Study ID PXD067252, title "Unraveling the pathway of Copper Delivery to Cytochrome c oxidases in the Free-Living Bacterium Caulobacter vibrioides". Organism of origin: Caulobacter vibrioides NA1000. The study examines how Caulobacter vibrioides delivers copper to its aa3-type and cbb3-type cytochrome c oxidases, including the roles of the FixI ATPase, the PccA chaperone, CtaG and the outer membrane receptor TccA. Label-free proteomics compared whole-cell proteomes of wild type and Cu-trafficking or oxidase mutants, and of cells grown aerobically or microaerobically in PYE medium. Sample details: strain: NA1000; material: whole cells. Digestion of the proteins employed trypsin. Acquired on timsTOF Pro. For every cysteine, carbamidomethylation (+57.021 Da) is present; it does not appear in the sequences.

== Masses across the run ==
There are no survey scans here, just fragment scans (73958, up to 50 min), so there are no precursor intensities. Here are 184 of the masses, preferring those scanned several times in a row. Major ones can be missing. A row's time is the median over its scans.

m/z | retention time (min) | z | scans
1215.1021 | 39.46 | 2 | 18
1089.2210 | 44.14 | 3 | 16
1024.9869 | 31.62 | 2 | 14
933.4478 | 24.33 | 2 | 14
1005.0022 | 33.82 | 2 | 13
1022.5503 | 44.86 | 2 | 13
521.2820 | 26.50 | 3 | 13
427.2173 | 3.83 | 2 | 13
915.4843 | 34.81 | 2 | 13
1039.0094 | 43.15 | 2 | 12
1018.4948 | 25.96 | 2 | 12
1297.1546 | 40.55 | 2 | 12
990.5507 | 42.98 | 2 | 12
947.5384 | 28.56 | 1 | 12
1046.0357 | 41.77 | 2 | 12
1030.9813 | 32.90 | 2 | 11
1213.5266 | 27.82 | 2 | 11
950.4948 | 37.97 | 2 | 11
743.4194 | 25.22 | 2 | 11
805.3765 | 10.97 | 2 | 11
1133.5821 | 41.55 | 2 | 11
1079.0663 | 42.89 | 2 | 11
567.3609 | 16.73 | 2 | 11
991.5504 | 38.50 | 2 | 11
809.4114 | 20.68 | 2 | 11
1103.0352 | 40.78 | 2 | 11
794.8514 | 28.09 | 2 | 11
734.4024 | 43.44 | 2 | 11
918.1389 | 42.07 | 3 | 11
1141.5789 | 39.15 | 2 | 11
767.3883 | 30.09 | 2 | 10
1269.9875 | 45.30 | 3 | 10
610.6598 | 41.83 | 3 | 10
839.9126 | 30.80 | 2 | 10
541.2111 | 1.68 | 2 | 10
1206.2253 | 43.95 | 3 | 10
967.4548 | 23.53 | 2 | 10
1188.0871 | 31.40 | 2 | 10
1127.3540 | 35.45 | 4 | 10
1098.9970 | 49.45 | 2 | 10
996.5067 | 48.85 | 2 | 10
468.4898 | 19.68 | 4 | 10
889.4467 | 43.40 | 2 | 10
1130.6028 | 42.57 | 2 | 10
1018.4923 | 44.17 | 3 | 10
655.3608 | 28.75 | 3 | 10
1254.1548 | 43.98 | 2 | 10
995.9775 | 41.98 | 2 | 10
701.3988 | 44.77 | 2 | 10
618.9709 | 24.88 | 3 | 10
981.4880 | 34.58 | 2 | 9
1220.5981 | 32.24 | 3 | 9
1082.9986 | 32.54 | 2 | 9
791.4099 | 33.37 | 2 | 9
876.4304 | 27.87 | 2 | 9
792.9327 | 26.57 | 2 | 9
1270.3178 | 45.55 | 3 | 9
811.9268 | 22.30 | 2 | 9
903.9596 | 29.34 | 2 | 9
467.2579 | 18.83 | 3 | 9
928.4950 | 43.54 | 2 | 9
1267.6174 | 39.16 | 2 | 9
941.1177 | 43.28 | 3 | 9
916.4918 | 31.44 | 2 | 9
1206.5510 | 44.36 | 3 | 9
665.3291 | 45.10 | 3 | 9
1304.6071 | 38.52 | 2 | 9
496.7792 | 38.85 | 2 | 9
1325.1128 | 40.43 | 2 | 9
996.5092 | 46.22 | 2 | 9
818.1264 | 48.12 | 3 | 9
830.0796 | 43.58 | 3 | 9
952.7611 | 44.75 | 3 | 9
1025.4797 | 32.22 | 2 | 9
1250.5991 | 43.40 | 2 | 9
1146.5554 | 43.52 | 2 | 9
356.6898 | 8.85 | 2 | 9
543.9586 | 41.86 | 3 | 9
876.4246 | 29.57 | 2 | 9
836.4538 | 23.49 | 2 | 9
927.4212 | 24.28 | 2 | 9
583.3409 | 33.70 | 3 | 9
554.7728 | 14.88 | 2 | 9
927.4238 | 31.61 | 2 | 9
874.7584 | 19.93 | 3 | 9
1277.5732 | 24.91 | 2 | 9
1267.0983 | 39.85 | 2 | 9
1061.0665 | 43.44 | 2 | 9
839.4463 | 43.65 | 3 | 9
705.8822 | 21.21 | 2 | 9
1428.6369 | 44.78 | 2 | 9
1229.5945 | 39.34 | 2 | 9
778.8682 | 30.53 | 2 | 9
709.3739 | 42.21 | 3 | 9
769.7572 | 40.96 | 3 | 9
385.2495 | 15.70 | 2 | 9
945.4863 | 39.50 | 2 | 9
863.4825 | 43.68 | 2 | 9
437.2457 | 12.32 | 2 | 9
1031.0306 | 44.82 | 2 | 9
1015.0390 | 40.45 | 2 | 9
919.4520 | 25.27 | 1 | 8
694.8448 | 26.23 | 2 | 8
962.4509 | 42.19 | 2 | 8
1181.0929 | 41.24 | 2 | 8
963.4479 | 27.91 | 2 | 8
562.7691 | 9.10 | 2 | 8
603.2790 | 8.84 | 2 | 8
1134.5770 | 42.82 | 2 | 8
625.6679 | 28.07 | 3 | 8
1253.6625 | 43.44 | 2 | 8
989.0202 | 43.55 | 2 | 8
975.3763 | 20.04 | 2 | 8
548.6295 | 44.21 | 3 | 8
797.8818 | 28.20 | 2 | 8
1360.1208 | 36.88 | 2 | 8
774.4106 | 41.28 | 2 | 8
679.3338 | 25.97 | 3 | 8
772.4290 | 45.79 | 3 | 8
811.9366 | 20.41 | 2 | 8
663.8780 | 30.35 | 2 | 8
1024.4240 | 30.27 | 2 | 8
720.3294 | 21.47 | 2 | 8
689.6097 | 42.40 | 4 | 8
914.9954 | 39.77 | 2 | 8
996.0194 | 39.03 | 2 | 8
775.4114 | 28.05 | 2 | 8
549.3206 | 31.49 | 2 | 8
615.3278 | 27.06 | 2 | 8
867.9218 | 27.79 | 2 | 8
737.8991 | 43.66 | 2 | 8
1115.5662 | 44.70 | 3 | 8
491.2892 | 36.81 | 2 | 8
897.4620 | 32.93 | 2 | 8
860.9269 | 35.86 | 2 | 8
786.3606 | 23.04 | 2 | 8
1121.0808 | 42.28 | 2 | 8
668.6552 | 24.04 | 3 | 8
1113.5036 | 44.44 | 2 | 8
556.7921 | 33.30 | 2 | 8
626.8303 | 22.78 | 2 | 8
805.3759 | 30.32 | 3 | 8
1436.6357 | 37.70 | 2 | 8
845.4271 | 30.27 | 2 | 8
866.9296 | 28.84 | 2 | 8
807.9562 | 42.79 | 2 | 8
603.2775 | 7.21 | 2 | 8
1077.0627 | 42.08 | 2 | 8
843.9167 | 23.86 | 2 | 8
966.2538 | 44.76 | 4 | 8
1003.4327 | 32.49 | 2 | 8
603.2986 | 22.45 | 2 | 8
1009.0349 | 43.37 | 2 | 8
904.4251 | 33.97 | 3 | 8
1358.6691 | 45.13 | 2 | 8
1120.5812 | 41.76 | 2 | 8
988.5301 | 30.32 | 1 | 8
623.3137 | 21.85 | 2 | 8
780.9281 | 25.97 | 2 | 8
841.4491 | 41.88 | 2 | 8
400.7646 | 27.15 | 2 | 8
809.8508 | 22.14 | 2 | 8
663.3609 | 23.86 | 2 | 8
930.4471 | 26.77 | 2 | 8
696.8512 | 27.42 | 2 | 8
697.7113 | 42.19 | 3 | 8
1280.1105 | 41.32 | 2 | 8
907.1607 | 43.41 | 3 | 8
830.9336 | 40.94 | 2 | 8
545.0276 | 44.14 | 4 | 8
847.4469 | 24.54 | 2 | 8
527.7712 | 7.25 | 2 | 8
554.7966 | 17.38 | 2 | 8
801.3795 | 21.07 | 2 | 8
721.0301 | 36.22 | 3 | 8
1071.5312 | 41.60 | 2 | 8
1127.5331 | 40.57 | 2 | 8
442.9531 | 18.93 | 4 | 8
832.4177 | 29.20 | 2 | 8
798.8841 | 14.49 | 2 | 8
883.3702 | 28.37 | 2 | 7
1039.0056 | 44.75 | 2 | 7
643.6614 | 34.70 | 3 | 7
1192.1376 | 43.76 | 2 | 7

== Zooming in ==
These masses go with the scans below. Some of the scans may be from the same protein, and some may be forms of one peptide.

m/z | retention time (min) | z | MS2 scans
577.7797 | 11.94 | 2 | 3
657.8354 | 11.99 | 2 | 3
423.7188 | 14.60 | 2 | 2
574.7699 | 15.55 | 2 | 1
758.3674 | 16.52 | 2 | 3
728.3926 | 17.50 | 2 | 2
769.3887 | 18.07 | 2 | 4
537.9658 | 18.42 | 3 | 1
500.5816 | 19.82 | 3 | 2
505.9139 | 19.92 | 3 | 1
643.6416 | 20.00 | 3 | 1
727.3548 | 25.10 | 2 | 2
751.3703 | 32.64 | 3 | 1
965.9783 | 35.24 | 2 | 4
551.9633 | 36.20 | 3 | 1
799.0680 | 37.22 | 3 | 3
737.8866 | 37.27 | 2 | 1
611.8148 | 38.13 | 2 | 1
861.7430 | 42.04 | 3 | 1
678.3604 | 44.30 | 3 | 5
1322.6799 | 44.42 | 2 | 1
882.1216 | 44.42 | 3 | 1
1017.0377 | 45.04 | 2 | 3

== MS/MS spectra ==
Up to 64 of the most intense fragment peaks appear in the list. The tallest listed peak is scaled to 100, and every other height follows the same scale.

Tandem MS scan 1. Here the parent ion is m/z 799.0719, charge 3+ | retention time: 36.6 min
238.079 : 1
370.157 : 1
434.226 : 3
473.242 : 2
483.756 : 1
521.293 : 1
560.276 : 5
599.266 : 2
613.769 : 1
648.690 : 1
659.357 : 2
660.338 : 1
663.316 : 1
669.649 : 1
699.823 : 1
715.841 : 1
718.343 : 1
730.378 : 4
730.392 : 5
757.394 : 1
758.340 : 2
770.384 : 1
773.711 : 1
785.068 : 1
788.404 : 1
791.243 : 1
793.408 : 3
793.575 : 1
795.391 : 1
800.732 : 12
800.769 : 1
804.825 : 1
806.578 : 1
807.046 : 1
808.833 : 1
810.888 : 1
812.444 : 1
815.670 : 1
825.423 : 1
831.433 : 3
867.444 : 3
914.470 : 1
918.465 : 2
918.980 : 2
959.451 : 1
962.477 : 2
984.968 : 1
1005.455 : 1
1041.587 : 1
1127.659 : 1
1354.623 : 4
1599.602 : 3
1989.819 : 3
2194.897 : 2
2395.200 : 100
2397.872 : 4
Potential peptides: {"SRTPEFLPLSDDAVHAVSGPSGR": "highly likely"}
Protein: PhoH-like protein (phoH, A0A0H3C556)
Fragment ions: y(9)²⁺ (434.226), y(5) (473.242), y(10)²⁺ (483.756), b(9)²⁺ (521.293), y(6) (560.276), y(7) (659.357), b(6) (718.343), y(8) (730.378), p-NH3³⁺ (793.408), b(7) (831.433), y(9) (867.444), b(17)²⁺ (918.465), b(9) (1041.587), y(14) (1354.623), p (2395.200)

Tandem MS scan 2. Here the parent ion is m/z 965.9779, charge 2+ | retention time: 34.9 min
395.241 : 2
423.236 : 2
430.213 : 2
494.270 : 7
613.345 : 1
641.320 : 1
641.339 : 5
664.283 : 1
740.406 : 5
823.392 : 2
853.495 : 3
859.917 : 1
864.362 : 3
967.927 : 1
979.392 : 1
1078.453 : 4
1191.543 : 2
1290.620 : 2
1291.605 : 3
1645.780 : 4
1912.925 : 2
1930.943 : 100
Potential peptides: {"TLAHAFVIVDEAQNCSR": "almost certain"}
Protein: PhoH-like protein (phoH, A0A0H3C556)
Fragment ions: a(4) (395.241), b(4) (423.236), b(5) (494.270), a(6) (613.345), b(6) (641.339), y(5) (664.283), b(7) (740.406), y(14)²⁺ (823.392), b(8) (853.495), y(7) (864.362), y(8) (979.392), y(9) (1078.453), y(10) (1191.543), y(11) (1290.620), y(14) (1645.780), p (1930.943)

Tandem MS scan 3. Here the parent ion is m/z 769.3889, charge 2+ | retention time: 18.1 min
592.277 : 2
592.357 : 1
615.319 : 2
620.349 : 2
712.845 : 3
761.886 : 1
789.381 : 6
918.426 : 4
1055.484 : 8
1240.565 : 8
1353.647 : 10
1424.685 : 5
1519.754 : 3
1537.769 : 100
Potential peptides: {"IAIGGAHESSGQASPR": "almost certain"}
Protein: PhoH-like protein (phoH, A0A0H3C556)
Fragment ions: y(12)²⁺ (592.277), a(7) (592.357), y(6) (615.319), b(7) (620.349), y(15)²⁺ (712.845), y(8) (789.381), y(9) (918.426), y(10) (1055.484), y(13) (1240.565), y(14) (1353.647), y(15) (1424.685), p (1537.769)

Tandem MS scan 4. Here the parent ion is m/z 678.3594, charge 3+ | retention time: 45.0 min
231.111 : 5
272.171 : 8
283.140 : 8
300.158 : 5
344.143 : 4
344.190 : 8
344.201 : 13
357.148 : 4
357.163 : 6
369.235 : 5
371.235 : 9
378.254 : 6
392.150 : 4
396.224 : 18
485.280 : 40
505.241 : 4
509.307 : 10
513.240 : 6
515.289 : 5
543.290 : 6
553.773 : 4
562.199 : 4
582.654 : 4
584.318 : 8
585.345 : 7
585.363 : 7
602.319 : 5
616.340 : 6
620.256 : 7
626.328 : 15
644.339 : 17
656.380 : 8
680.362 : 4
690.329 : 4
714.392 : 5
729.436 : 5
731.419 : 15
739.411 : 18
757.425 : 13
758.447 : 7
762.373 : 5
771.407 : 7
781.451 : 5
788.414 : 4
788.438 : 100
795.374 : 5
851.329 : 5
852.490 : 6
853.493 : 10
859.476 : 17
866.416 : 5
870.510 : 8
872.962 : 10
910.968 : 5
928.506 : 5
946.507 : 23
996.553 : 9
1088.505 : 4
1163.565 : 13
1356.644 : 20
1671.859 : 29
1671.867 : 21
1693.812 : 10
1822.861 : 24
Potential peptides: {"LTFPGGALIGCSAGFVNVPR": "almost certain"}
Protein: Electron transfer flavoprotein-ubiquinone oxidoreductase (fzeA, A0A0H3C7Z9)
Fragment ions: y(2) (272.171), int(PGGA) (283.140), b(3)-H2O (344.201), y(3) (371.235), int(PGGAL) (396.224), y(4) (485.280), int(PGGALI) (509.307), y(10)²⁺ (553.773), a(7) (616.340), b(7)-H2O (626.328), b(7) (644.339), y(6)-NH3 (714.392), y(6) (731.419), b(8)-H2O (739.411), b(8) (757.425), y(7)-NH3 (771.407), y(7) (788.438), b(9)-H2O (852.490), y(8) (859.476), b(9) (870.510), y(9)-H2O (928.506), y(9) (946.507), y(11) (1163.565), y(17) (1671.867)

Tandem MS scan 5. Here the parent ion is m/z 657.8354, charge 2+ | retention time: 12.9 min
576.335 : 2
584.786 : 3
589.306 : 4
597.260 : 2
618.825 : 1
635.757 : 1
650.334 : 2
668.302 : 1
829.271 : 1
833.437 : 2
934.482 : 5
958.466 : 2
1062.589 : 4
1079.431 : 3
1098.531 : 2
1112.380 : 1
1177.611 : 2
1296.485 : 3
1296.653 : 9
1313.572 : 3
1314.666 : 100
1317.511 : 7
Potential peptides: {"HDKTDAASTGLAK": "almost certain"}
Protein: Electron transfer flavoprotein-ubiquinone oxidoreductase (fzeA, A0A0H3C7Z9)
Fragment ions: y(6) (576.335), b(12)²⁺ (584.786), y(12)²⁺ (589.306), b(5) (597.260), b(6) (668.302), y(9) (833.437), y(10) (934.482), y(11) (1062.589), y(12) (1177.611), p (1314.666)

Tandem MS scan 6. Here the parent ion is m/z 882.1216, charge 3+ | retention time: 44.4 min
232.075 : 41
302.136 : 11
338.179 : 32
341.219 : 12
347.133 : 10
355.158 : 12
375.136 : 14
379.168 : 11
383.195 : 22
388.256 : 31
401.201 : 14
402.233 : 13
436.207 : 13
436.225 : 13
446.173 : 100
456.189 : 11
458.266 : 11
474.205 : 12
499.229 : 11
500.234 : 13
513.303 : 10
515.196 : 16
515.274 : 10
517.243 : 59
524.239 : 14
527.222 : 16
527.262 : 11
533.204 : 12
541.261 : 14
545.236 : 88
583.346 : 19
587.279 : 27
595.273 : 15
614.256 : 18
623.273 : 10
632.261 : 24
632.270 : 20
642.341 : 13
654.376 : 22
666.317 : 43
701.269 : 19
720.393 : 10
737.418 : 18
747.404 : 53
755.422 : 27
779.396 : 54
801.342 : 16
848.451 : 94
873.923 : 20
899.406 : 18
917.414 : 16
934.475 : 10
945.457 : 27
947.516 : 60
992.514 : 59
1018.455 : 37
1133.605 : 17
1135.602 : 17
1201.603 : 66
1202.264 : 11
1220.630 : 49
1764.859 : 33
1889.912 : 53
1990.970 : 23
Potential peptides: {"VQIEIATPTGDPETSIGGVLAAADYR": "highly likely"}
Protein: ThiJ/PfpI family (CCNA_02264, A0A0H3C9E3)
Fragment ions: y(2) (338.179), b(3) (341.219), y(4) (524.239), b(5) (583.346), y(5) (595.273), b(6) (654.376), y(6) (666.317), b(7)-H2O (737.418), b(7) (755.422), y(7) (779.396), y(19)²⁺ (945.457), y(10) (992.514), y(19) (1889.912), y(20) (1990.970)
Further peaks fit a co-eluting peptide: ACVDVSWVTPDFLAGK/2 at m/z 882.93, with b(2) (232.075), b(5) (545.236), b(6) (632.261), b(8) (917.414), y(9) (947.516), b(9) (1018.455)

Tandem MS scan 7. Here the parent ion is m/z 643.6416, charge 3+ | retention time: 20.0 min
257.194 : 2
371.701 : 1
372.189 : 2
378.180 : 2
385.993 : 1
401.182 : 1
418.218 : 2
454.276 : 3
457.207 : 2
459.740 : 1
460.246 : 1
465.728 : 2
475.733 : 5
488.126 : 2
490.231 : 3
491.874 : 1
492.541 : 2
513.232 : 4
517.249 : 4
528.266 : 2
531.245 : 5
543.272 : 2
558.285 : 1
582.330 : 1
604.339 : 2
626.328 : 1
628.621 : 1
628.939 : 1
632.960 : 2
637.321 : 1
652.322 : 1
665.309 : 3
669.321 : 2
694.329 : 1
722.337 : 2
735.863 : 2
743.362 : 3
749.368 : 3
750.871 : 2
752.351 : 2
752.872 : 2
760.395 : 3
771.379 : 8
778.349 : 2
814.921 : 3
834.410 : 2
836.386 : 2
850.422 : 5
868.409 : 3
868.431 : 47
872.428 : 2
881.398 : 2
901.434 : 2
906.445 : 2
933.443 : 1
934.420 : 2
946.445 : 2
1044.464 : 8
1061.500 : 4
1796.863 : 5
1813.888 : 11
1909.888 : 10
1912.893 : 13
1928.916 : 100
Potential peptides: {"DGEKKPDYQPGMELHGK": "highly likely"}
Protein: Electron transfer flavoprotein-ubiquinone oxidoreductase (fzeA, A0A0H3C7Z9)
Fragment ions: y(4) (454.276), y(9)-NH3²⁺ (490.231), b(9)²⁺ (531.245), b(5) (558.285), b(6)-H2O (637.321), int(PGMELH) (665.309), b(7)-H2O (752.351), y(7) (771.379), y(8)-H2O (850.422), y(8) (868.431), b(9)-NH3 (1044.464), b(9) (1061.500), y(16)-NH3 (1796.863), y(16) (1813.888), p (1928.916)

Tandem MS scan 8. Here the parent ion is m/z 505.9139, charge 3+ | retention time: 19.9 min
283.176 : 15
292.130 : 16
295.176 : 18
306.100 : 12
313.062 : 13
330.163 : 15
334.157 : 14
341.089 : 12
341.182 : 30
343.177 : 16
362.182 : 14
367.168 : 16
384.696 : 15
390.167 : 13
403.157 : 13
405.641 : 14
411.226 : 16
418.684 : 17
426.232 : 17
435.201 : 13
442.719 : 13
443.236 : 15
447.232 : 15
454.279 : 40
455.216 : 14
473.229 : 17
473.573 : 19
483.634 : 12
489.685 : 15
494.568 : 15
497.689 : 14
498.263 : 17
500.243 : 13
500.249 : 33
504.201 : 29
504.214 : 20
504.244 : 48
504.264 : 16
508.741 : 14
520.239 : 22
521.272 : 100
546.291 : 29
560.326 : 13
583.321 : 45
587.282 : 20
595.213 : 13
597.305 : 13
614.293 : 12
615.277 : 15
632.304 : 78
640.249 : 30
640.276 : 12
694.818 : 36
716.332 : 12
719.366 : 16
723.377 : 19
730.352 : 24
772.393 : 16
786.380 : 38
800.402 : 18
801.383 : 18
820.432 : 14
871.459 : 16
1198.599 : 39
Potential peptides: {"KPDYQPGM(+15.99)ELHGK": "almost certain"}
Protein: Electron transfer flavoprotein-ubiquinone oxidoreductase (fzeA, A0A0H3C7Z9)
Fragment ions: b(3) (341.182), int(M(+15.99)EL) (390.167), y(8)²⁺ (442.719), y(4) (454.279), p-NH3³⁺ (500.243), b(4) (504.244), y(5) (583.321), b(5)-H2O (614.293), b(5)-NH3 (615.277), b(5) (632.304), y(7)-CH4SO (723.377), y(6) (730.352), b(7) (786.380), y(8)-CH4SO (820.432)

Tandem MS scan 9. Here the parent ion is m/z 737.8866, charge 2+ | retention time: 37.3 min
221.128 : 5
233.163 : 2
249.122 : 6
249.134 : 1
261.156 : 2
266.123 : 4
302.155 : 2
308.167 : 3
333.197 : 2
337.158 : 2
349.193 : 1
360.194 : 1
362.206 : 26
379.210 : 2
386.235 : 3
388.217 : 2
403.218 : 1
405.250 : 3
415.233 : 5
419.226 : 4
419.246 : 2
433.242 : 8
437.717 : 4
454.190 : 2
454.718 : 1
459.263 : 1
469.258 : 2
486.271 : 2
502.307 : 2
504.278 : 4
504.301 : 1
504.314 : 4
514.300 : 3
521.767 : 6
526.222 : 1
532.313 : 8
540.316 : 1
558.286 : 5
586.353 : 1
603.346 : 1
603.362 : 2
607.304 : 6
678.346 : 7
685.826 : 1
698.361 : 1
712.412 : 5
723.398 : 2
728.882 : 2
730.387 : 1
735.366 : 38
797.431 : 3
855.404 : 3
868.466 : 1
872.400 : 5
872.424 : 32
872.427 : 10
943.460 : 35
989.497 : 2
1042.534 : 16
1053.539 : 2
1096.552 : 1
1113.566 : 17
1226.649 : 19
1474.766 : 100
Potential peptides: {"TFLAVAHGAGMLMR": "almost certain"}
Protein: PhoH-like protein (phoH, A0A0H3C556)
Fragment ions: a(2) (221.128), b(2) (249.122), int(AHG) (266.123), int(GML) (302.155), b(3) (362.206), int(AVAH) (379.210), a(4) (405.250), b(4)-H2O (415.233), y(3) (419.246), b(4) (433.242), a(5) (504.314), b(5)-H2O (514.300), y(10)²⁺ (521.767), b(5) (532.313), b(6) (603.346), y(5) (607.304), y(6) (678.346), p-H2O²⁺ (728.882), y(7) (735.366), b(8) (797.431), y(8)-NH3 (855.404), b(9) (868.466), y(8) (872.424), y(9) (943.460), y(10) (1042.534), y(11) (1113.566), y(12) (1226.649), p (1474.766)

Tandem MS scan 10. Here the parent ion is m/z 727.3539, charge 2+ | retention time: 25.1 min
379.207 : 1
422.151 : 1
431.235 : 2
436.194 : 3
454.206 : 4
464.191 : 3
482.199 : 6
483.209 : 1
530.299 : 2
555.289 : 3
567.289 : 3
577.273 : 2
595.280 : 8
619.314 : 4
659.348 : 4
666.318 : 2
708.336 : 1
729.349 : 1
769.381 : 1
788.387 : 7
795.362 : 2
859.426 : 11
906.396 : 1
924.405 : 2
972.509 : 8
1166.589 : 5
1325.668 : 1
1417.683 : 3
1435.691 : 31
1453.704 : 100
Potential peptides: {"ESAGHLAEEVAQGR": "almost certain"}
Protein: LasT-family rRNA methylase (CCNA_02605, A0A0H3CB27)
Fragment ions: int(AGHL) (379.207), y(4) (431.235), a(5) (454.206), b(5)-H2O (464.191), b(5) (482.199), y(5) (530.299), y(10)²⁺ (555.289), a(6) (567.289), b(6)-H2O (577.273), b(6) (595.280), y(12)²⁺ (619.314), y(6) (659.348), b(7) (666.318), y(7) (788.387), b(8) (795.362), y(8) (859.426), b(9)-H2O (906.396), b(9) (924.405), y(9) (972.509), y(11) (1166.589), p (1453.704)

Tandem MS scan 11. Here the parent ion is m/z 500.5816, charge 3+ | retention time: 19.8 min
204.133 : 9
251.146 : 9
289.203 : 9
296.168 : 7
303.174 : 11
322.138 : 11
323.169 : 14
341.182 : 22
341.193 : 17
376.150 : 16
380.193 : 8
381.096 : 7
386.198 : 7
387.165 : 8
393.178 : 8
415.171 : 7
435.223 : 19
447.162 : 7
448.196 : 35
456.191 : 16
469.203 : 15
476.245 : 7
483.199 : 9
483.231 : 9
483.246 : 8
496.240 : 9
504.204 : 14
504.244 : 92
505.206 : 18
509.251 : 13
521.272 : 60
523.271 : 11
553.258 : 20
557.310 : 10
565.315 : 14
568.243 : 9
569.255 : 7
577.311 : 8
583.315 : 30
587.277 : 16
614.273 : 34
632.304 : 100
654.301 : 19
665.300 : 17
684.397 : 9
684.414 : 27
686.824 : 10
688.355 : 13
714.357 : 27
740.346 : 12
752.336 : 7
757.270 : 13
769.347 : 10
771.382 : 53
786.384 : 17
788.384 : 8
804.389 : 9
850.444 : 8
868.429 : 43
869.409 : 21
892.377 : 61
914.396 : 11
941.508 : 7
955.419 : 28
Relative to scan 8, the neutral mass is about 16.00 Da lighter. Recurring here: that scan's b(3), b(4), b(5), b(7) and y(5). Moved by the same mass: that scan's y(6) to 714.357.
Potential peptides: {"KPDYQPGMELHGK": "almost certain"}
Protein: Electron transfer flavoprotein-ubiquinone oxidoreductase (fzeA, A0A0H3C7Z9)
Fragment ions: y(2) (204.133), b(3)-H2O (323.169), b(3) (341.182), y(3) (341.193), int(PDY) (376.150), int(ELH) (380.193), y(7)²⁺ (386.198), b(4) (504.244), y(5)-H2O (565.315), y(5) (583.315), b(5) (632.304), y(6) (714.357), b(7)-NH3 (769.347), y(7) (771.382), b(7) (786.384), y(8) (868.429)

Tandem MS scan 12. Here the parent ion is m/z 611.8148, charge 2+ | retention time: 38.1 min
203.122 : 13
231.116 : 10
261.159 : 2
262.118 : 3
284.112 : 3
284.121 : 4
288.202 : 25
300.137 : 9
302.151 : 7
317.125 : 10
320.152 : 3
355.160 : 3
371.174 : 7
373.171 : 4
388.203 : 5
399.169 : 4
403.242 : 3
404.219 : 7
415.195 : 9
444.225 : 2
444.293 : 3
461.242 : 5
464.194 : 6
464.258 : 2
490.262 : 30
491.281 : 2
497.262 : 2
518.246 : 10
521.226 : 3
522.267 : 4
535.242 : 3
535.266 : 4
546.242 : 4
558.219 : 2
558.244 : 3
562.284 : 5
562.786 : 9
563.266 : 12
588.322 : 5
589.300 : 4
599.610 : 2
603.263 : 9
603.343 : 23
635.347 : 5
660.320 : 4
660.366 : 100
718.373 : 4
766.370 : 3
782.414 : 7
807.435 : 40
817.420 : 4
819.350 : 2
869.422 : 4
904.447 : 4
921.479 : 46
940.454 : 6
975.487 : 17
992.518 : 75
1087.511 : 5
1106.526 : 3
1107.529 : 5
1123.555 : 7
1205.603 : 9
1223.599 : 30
Potential peptides: {"VMANFGLSDLR": "almost certain"}
Protein: LasT-family rRNA methylase (CCNA_02605, A0A0H3CB27)
Fragment ions: a(2) (203.122), b(2) (231.116), int(NF) (262.118), y(2) (288.202), b(3) (302.151), int(MAN) (317.125), int(GLSD) (373.171), b(4)-NH3 (399.169), y(7)²⁺ (404.219), y(8)²⁺ (461.242), int(MANF) (464.194), y(4) (490.262), a(5) (535.266), b(5)-NH3 (546.242), y(10)²⁺ (562.284), b(5) (563.266), b(6)-NH3 (603.263), y(5) (603.343), y(6) (660.366), y(7) (807.435), y(8)-NH3 (904.447), y(8) (921.479), y(9)-NH3 (975.487), y(9) (992.518), y(10)-NH3 (1106.526), y(10) (1123.555)

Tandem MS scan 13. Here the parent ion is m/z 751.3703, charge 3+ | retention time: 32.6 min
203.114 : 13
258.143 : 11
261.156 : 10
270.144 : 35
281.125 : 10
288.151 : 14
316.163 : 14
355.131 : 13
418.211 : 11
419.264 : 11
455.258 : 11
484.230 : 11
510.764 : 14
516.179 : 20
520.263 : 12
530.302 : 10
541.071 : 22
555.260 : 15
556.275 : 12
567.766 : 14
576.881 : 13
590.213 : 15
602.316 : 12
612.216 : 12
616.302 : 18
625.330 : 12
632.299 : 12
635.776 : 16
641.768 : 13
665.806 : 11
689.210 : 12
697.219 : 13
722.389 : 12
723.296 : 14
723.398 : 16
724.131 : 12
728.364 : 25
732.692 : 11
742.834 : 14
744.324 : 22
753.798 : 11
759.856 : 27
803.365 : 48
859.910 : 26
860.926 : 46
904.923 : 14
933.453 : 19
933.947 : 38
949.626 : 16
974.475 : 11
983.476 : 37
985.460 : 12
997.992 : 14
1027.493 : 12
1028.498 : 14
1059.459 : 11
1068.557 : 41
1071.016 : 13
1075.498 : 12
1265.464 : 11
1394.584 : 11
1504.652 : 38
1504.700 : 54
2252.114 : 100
Potential peptides: {"LSSVFLSATNHEEDQ(+0.98)PAHLR": "about even", "LSSVFLSATN(+0.98)HEEDQPAHLR": "less likely"}
The peaks do not settle the modification site.
Protein: Electron transfer flavoprotein-ubiquinone oxidoreductase (fzeA, A0A0H3C7Z9), if the peptide is right
Fragment ions, taking the likeliest candidate: b(3)-H2O (270.144), b(3) (288.151), y(6) (722.389), y(13)²⁺ (759.856), y(14)²⁺ (803.365), y(15)²⁺ (859.910), y(16)²⁺ (933.453), y(16)²⁺ iso1 (933.947), y(17)-NH3²⁺ (974.475)

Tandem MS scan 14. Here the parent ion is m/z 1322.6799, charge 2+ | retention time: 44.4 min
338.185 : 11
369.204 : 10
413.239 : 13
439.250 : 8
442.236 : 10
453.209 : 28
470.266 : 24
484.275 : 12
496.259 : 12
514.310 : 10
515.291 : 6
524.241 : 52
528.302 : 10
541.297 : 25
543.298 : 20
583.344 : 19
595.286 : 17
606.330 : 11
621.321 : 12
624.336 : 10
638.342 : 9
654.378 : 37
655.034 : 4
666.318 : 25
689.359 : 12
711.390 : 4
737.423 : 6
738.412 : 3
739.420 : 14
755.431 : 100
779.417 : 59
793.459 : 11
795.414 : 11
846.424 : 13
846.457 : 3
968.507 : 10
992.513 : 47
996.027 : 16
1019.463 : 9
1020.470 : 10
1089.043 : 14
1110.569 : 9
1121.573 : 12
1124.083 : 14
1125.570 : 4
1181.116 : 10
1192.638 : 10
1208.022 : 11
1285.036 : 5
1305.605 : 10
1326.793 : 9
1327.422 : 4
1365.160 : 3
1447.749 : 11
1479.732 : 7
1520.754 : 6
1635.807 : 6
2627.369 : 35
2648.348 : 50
Same neutral mass as scan 6, in a different charge state and at about the same time. The peaks in common include scan 6's b(5), b(6), b(7), y(2), y(4), y(5), y(6) and y(10).
Potential peptides: {"VQIEIATPTGDPETSIGGVLAAADYR": "almost certain"}
Protein: ThiJ/PfpI family (CCNA_02264, A0A0H3C9E3)
Fragment ions: y(2) (338.185), y(3) (453.209), b(4) (470.266), int(QIEI) (484.275), y(4) (524.241), b(5) (583.344), y(5) (595.286), y(13)-H2O²⁺ (638.342), b(6) (654.378), y(6) (666.318), b(7)-H2O (737.423), b(7)-NH3 (738.412), b(7) (755.431), y(7) (779.417), y(17)²⁺ (846.424), y(10) (992.513), b(11) (1125.570), y(12) (1192.638), b(16)-NH3 (1635.807)

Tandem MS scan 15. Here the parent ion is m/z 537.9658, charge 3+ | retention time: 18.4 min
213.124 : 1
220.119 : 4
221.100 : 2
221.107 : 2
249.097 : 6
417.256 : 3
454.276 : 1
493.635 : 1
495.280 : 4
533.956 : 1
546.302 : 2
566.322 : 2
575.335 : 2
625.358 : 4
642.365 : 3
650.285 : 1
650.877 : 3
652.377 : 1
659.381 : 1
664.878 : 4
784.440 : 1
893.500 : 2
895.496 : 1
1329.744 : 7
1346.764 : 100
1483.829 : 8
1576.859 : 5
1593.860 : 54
Potential peptides: {"QHPTVRPHLEGGKR": "almost certain"}
Protein: Electron transfer flavoprotein-ubiquinone oxidoreductase (fzeA, A0A0H3C7Z9)
Fragment ions: b(2)-NH3 (249.097), y(4) (417.256), int(PTVR) (454.276), y(13)³⁺ (495.280), y(5) (546.302), y(10)-NH3²⁺ (566.322), y(11)²⁺ (625.358), y(6)-NH3 (642.365), y(6) (659.381), y(12)-H2O²⁺ (664.878), y(8) (893.500), y(12)-NH3 (1329.744), y(12) (1346.764), y(13) (1483.829)

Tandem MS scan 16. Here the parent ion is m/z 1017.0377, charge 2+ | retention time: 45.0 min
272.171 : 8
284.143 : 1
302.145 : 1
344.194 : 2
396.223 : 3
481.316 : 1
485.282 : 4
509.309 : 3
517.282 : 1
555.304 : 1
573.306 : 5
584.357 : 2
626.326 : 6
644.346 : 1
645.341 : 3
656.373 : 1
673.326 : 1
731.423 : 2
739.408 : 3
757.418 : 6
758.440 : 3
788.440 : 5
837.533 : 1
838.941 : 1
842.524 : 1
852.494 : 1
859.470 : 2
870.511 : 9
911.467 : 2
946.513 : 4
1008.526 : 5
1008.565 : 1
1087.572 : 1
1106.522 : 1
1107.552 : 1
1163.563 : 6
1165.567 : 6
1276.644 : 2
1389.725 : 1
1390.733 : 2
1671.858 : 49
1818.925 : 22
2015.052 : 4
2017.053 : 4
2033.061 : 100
Same neutral mass as scan 4, in a different charge state and at about the same time. The peaks in common include scan 4's y(2), y(4), y(6), y(7), y(8), y(9), y(11) and y(17).
Potential peptides: {"LTFPGGALIGCSAGFVNVPR": "almost certain"}
Protein: Electron transfer flavoprotein-ubiquinone oxidoreductase (fzeA, A0A0H3C7Z9)
Fragment ions: y(2) (272.171), b(3)-H2O (344.194), int(PGGAL) (396.223), y(4) (485.282), int(PGGALI) (509.309), b(6) (573.306), y(5) (584.357), b(7)-H2O (626.326), b(7) (644.346), y(6) (731.423), b(8)-H2O (739.408), b(8) (757.418), y(7) (788.440), b(9)-H2O (852.494), y(8) (859.470), b(9) (870.511), y(9) (946.513), p-NH3²⁺ (1008.526), b(11) (1087.572), y(10) (1106.522), y(11) (1163.563), y(12) (1276.644), y(13) (1389.725), y(13) iso1 (1390.733), y(17) (1671.858), y(18) (1818.925), p (2033.061)

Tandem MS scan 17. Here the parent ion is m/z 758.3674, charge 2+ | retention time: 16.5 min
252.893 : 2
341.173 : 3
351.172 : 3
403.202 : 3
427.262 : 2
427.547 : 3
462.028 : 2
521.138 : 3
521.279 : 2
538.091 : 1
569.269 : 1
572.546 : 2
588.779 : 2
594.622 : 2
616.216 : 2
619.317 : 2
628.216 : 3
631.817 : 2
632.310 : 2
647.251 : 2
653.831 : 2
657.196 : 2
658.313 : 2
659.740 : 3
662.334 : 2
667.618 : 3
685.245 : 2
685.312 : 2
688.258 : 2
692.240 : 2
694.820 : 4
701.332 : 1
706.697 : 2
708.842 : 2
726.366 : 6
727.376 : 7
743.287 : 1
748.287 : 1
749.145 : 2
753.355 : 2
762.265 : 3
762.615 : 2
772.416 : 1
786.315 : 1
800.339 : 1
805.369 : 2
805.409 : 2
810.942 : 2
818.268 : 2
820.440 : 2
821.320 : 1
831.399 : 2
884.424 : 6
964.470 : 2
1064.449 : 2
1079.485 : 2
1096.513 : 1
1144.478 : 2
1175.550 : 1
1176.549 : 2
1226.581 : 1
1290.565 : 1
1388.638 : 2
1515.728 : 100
Potential peptides: {"KPDYQPGM(+15.99)ELHGK": "highly likely"}
Protein: Electron transfer flavoprotein-ubiquinone oxidoreductase (fzeA, A0A0H3C7Z9)
Fragment ions: b(5) (632.310), b(12)²⁺ (685.312), p-CH4SO²⁺ (726.366), y(8) (884.424), b(10) (1175.550), y(11)-CH4SO (1226.581), y(11) (1290.565), p (1515.728)

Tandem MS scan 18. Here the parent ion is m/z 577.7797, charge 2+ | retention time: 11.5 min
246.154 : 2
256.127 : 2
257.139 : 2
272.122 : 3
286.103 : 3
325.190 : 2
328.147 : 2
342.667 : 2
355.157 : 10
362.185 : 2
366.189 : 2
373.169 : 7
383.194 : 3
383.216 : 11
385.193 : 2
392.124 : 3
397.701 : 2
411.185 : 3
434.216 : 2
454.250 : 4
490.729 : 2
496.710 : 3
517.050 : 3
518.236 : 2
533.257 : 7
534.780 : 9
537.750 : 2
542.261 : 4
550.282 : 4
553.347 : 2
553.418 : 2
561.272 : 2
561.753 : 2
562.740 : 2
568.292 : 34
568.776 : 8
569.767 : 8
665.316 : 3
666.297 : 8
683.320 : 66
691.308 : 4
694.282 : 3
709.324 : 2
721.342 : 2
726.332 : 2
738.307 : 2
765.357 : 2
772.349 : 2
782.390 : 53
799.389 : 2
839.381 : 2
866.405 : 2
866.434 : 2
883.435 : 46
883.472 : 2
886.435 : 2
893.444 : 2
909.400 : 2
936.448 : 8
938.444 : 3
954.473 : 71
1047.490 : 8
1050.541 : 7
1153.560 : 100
Potential peptides: unknown
Seems to contain ions of: AQATVDNAHAR/2 at m/z 577.29, with y(2) (246.154), y(3) (383.216), y(4) (454.250), y(5) (568.292), y(6) (683.320), y(7) (782.390), y(8) (883.435), y(9) (954.473)

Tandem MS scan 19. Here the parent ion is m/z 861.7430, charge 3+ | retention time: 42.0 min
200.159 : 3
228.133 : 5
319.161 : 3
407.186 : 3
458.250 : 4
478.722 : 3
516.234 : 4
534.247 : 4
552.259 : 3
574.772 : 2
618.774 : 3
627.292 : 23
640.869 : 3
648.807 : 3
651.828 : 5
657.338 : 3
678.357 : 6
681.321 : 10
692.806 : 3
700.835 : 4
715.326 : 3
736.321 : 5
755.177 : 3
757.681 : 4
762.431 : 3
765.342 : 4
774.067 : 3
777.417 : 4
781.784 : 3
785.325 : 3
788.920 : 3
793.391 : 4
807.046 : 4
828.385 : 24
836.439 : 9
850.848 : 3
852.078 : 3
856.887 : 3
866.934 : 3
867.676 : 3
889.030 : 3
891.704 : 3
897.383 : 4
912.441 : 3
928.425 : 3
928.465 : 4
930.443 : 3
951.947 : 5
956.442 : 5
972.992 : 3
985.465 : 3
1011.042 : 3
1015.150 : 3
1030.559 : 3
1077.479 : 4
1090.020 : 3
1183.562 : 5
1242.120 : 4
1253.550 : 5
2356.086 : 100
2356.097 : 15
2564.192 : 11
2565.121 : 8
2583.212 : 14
Potential peptides: {"NLPTGTIHADYFPDNVFFQSN(+0.98)GK": "less likely"}
Protein: Homoserine kinase (thrB, B8H4W6), if the peptide is right
Fragment ions: b(2) (228.133), y(3) (319.161), y(5)-H2O (516.234), y(5) (534.247), y(11)-NH3²⁺ (618.774), y(11)²⁺ (627.292), y(6) (681.321), y(12)²⁺ (700.835), y(7) (828.385), b(17)²⁺ (951.947), b(11) (1183.562), y(21) (2356.086), p (2583.212)

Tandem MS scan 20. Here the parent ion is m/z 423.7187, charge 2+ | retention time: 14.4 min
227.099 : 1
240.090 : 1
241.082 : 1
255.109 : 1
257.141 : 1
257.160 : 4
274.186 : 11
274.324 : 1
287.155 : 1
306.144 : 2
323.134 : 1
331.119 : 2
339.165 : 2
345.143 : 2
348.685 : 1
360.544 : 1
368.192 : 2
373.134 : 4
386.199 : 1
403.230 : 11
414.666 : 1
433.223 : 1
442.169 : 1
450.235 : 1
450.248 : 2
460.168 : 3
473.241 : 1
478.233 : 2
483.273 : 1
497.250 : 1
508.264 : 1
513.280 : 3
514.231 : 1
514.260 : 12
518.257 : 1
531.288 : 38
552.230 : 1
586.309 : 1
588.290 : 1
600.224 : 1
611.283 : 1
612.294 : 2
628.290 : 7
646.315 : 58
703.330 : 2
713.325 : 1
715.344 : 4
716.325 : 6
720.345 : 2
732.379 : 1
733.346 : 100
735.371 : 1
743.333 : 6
Potential peptides: {"LSDQEVR": "almost certain"}
Protein: LasT-family rRNA methylase (CCNA_02605, A0A0H3CB27)
Fragment ions: y(4)-H2O²⁺ (257.141), y(2)-NH3 (257.160), y(2) (274.186), int(DQE) (373.134), y(3)-NH3 (386.199), y(3) (403.230), int(SDQE) (460.168), y(4)-H2O (513.280), y(4)-NH3 (514.260), y(4) (531.288), y(5) (646.315), y(6)-NH3 (716.325), y(6) (733.346)

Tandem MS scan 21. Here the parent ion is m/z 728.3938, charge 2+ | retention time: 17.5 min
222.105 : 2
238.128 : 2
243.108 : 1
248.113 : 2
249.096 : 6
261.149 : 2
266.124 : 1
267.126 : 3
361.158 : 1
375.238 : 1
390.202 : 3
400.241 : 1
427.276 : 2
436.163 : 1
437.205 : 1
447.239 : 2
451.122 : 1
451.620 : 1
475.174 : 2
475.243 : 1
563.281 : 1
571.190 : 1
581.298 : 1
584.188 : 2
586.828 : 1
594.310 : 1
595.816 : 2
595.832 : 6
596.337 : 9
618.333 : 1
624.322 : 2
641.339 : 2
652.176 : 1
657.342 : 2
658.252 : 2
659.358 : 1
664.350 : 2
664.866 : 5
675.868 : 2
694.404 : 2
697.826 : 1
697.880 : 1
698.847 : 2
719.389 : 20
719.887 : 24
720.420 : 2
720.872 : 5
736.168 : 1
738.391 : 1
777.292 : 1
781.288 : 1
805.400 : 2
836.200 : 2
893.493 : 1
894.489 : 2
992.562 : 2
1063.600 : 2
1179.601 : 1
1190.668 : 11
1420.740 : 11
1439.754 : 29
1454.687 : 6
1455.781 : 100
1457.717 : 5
Potential peptides: {"QHPTVRPHLEGGK": "highly likely"}
Protein: Electron transfer flavoprotein-ubiquinone oxidoreductase (fzeA, A0A0H3C7Z9)
Fragment ions: a(2) (238.128), b(2)-H2O (248.113), b(2)-NH3 (249.096), b(2) (266.124), y(4) (390.202), y(11)-H2O²⁺ (586.828), y(11)²⁺ (595.832), b(6) (719.389), p-NH3²⁺ (719.887), y(8) (893.493), y(9) (992.562), y(11) (1190.668), p (1455.781)

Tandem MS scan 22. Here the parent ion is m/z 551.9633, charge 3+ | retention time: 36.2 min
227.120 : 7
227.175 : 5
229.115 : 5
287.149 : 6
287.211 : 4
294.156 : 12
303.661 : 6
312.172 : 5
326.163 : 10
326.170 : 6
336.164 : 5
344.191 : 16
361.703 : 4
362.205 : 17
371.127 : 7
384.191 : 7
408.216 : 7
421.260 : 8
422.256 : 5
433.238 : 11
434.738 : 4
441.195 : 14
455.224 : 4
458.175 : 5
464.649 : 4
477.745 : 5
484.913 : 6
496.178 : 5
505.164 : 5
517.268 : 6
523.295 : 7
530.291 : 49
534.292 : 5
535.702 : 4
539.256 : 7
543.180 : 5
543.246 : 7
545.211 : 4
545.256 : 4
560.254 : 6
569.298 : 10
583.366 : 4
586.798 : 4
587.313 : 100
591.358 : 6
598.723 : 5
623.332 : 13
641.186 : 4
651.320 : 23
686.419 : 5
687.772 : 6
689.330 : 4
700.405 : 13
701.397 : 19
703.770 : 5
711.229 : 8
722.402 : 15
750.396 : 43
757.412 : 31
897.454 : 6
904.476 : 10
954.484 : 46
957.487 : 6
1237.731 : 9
Potential peptides: {"MATHPLVFGLGPAGTGK": "almost certain"}
Protein: PhoH-like protein (phoH, A0A0H3C556)
Fragment ions: y(7)²⁺ (294.156), b(6)²⁺ (326.170), int(THP) (336.164), y(4)-H2O (344.191), y(4) (362.205), y(5) (433.238), b(4) (441.195), b(9)²⁺ (477.745), y(6) (530.291), b(10)²⁺ (534.292), y(7)-H2O (569.298), y(7) (587.313), a(6) (623.332), b(6) (651.320), y(8) (700.405), a(7) (722.402), b(7) (750.396), y(9) (757.412), b(8) (897.454), y(10) (904.476), b(9) (954.484)

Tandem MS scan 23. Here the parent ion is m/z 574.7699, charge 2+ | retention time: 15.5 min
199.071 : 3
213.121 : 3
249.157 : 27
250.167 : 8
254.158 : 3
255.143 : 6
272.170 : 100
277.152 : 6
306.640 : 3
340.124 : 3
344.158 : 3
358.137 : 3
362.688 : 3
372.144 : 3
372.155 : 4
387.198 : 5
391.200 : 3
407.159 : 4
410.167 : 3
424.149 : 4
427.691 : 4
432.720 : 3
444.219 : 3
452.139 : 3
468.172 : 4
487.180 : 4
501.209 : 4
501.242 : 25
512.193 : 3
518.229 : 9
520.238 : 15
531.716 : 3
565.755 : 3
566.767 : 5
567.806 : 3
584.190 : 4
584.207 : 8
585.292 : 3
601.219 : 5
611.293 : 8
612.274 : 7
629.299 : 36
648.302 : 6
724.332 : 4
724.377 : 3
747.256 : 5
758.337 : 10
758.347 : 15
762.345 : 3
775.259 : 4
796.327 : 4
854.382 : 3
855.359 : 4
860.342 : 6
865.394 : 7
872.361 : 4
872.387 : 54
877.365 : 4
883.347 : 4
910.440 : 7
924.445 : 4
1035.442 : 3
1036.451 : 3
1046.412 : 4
Potential peptides: {"LYNEQGGDPR": "almost certain"}
Protein: Electron transfer flavoprotein-ubiquinone oxidoreductase (fzeA, A0A0H3C7Z9)
Fragment ions: a(2) (249.157), y(2)-NH3 (255.143), y(2) (272.170), b(2) (277.152), y(6)-NH3²⁺ (306.640), int(QGGD) (358.137), y(3) (387.198), b(3) (391.200), int(YNE) (407.159), y(8)-H2O²⁺ (427.691), y(4) (444.219), y(5) (501.242), y(9)²⁺ (518.229), b(4) (520.238), p-H2O²⁺ (565.755), y(6)-H2O (611.293), y(6)-NH3 (612.274), y(6) (629.299), b(5) (648.302), y(7) (758.347), b(7) (762.345), y(8)-H2O (854.382), y(8)-NH3 (855.359), b(8)-NH3 (860.342), y(8) (872.387), b(8) (877.365), y(9) (1035.442), y(9) iso1 (1036.451)

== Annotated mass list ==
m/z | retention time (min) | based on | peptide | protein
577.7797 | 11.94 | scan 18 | unassigned | -
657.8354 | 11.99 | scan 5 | HDKTDAASTGLAK | fzeA
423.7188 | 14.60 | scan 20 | LSDQEVR | LasT-family rRNA methylase (A0A0H3CB27)
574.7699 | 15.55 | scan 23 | LYNEQGGDPR | fzeA
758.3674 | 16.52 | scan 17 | KPDYQPGM(+15.99)ELHGK | fzeA
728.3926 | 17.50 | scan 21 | QHPTVRPHLEGGK | fzeA
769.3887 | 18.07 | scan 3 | IAIGGAHESSGQASPR | phoH
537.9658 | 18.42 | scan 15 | QHPTVRPHLEGGKR | fzeA
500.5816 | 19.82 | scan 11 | KPDYQPGMELHGK | fzeA
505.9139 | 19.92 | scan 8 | KPDYQPGM(+15.99)ELHGK | fzeA
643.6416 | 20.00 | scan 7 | DGEKKPDYQPGMELHGK | fzeA
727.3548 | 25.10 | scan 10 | ESAGHLAEEVAQGR | LasT-family rRNA methylase (A0A0H3CB27)
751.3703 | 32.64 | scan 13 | LSSVFLSATNHEEDQ(+0.98)PAHLR (only a guess) | fzeA, if the peptide is right
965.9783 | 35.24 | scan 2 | TLAHAFVIVDEAQNCSR | phoH
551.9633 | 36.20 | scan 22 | MATHPLVFGLGPAGTGK | phoH
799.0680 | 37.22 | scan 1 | SRTPEFLPLSDDAVHAVSGPSGR | phoH
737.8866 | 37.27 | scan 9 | TFLAVAHGAGMLMR | phoH
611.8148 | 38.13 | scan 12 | VMANFGLSDLR | LasT-family rRNA methylase (A0A0H3CB27)
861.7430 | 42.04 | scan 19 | NLPTGTIHADYFPDNVFFQSN(+0.98)GK (only a guess) | thrB, if the peptide is right
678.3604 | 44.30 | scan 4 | LTFPGGALIGCSAGFVNVPR | fzeA
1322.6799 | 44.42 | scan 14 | VQIEIATPTGDPETSIGGVLAAADYR | ThiJ/PfpI family (A0A0H3C9E3)
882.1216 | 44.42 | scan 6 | VQIEIATPTGDPETSIGGVLAAADYR | ThiJ/PfpI family (A0A0H3C9E3)
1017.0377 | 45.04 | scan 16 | LTFPGGALIGCSAGFVNVPR | fzeA

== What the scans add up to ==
- Scans 1, 2, 3, 9 and 22: 5 peptides of PhoH-like protein (phoH, A0A0H3C556). These scans cover residues 2-24, 80-95, 116-146 and 217-233 of its 314 residues.
- Scans 4, 5, 7, 8, 11, 15, 16, 17, 21 and 23: 7 peptides of Electron transfer flavoprotein-ubiquinone oxidoreductase (fzeA, A0A0H3C7Z9). These scans cover residues 168-184, 287-300, 319-338, 429-441 and 510-519 of its 558 residues. Scan 13 may belong here too.
- Scans 10, 12 and 20: 3 peptides of LasT-family rRNA methylase (CCNA_02605, A0A0H3CB27). These scans cover residues 30-40, 102-115 and 228-234 of its 263 residues.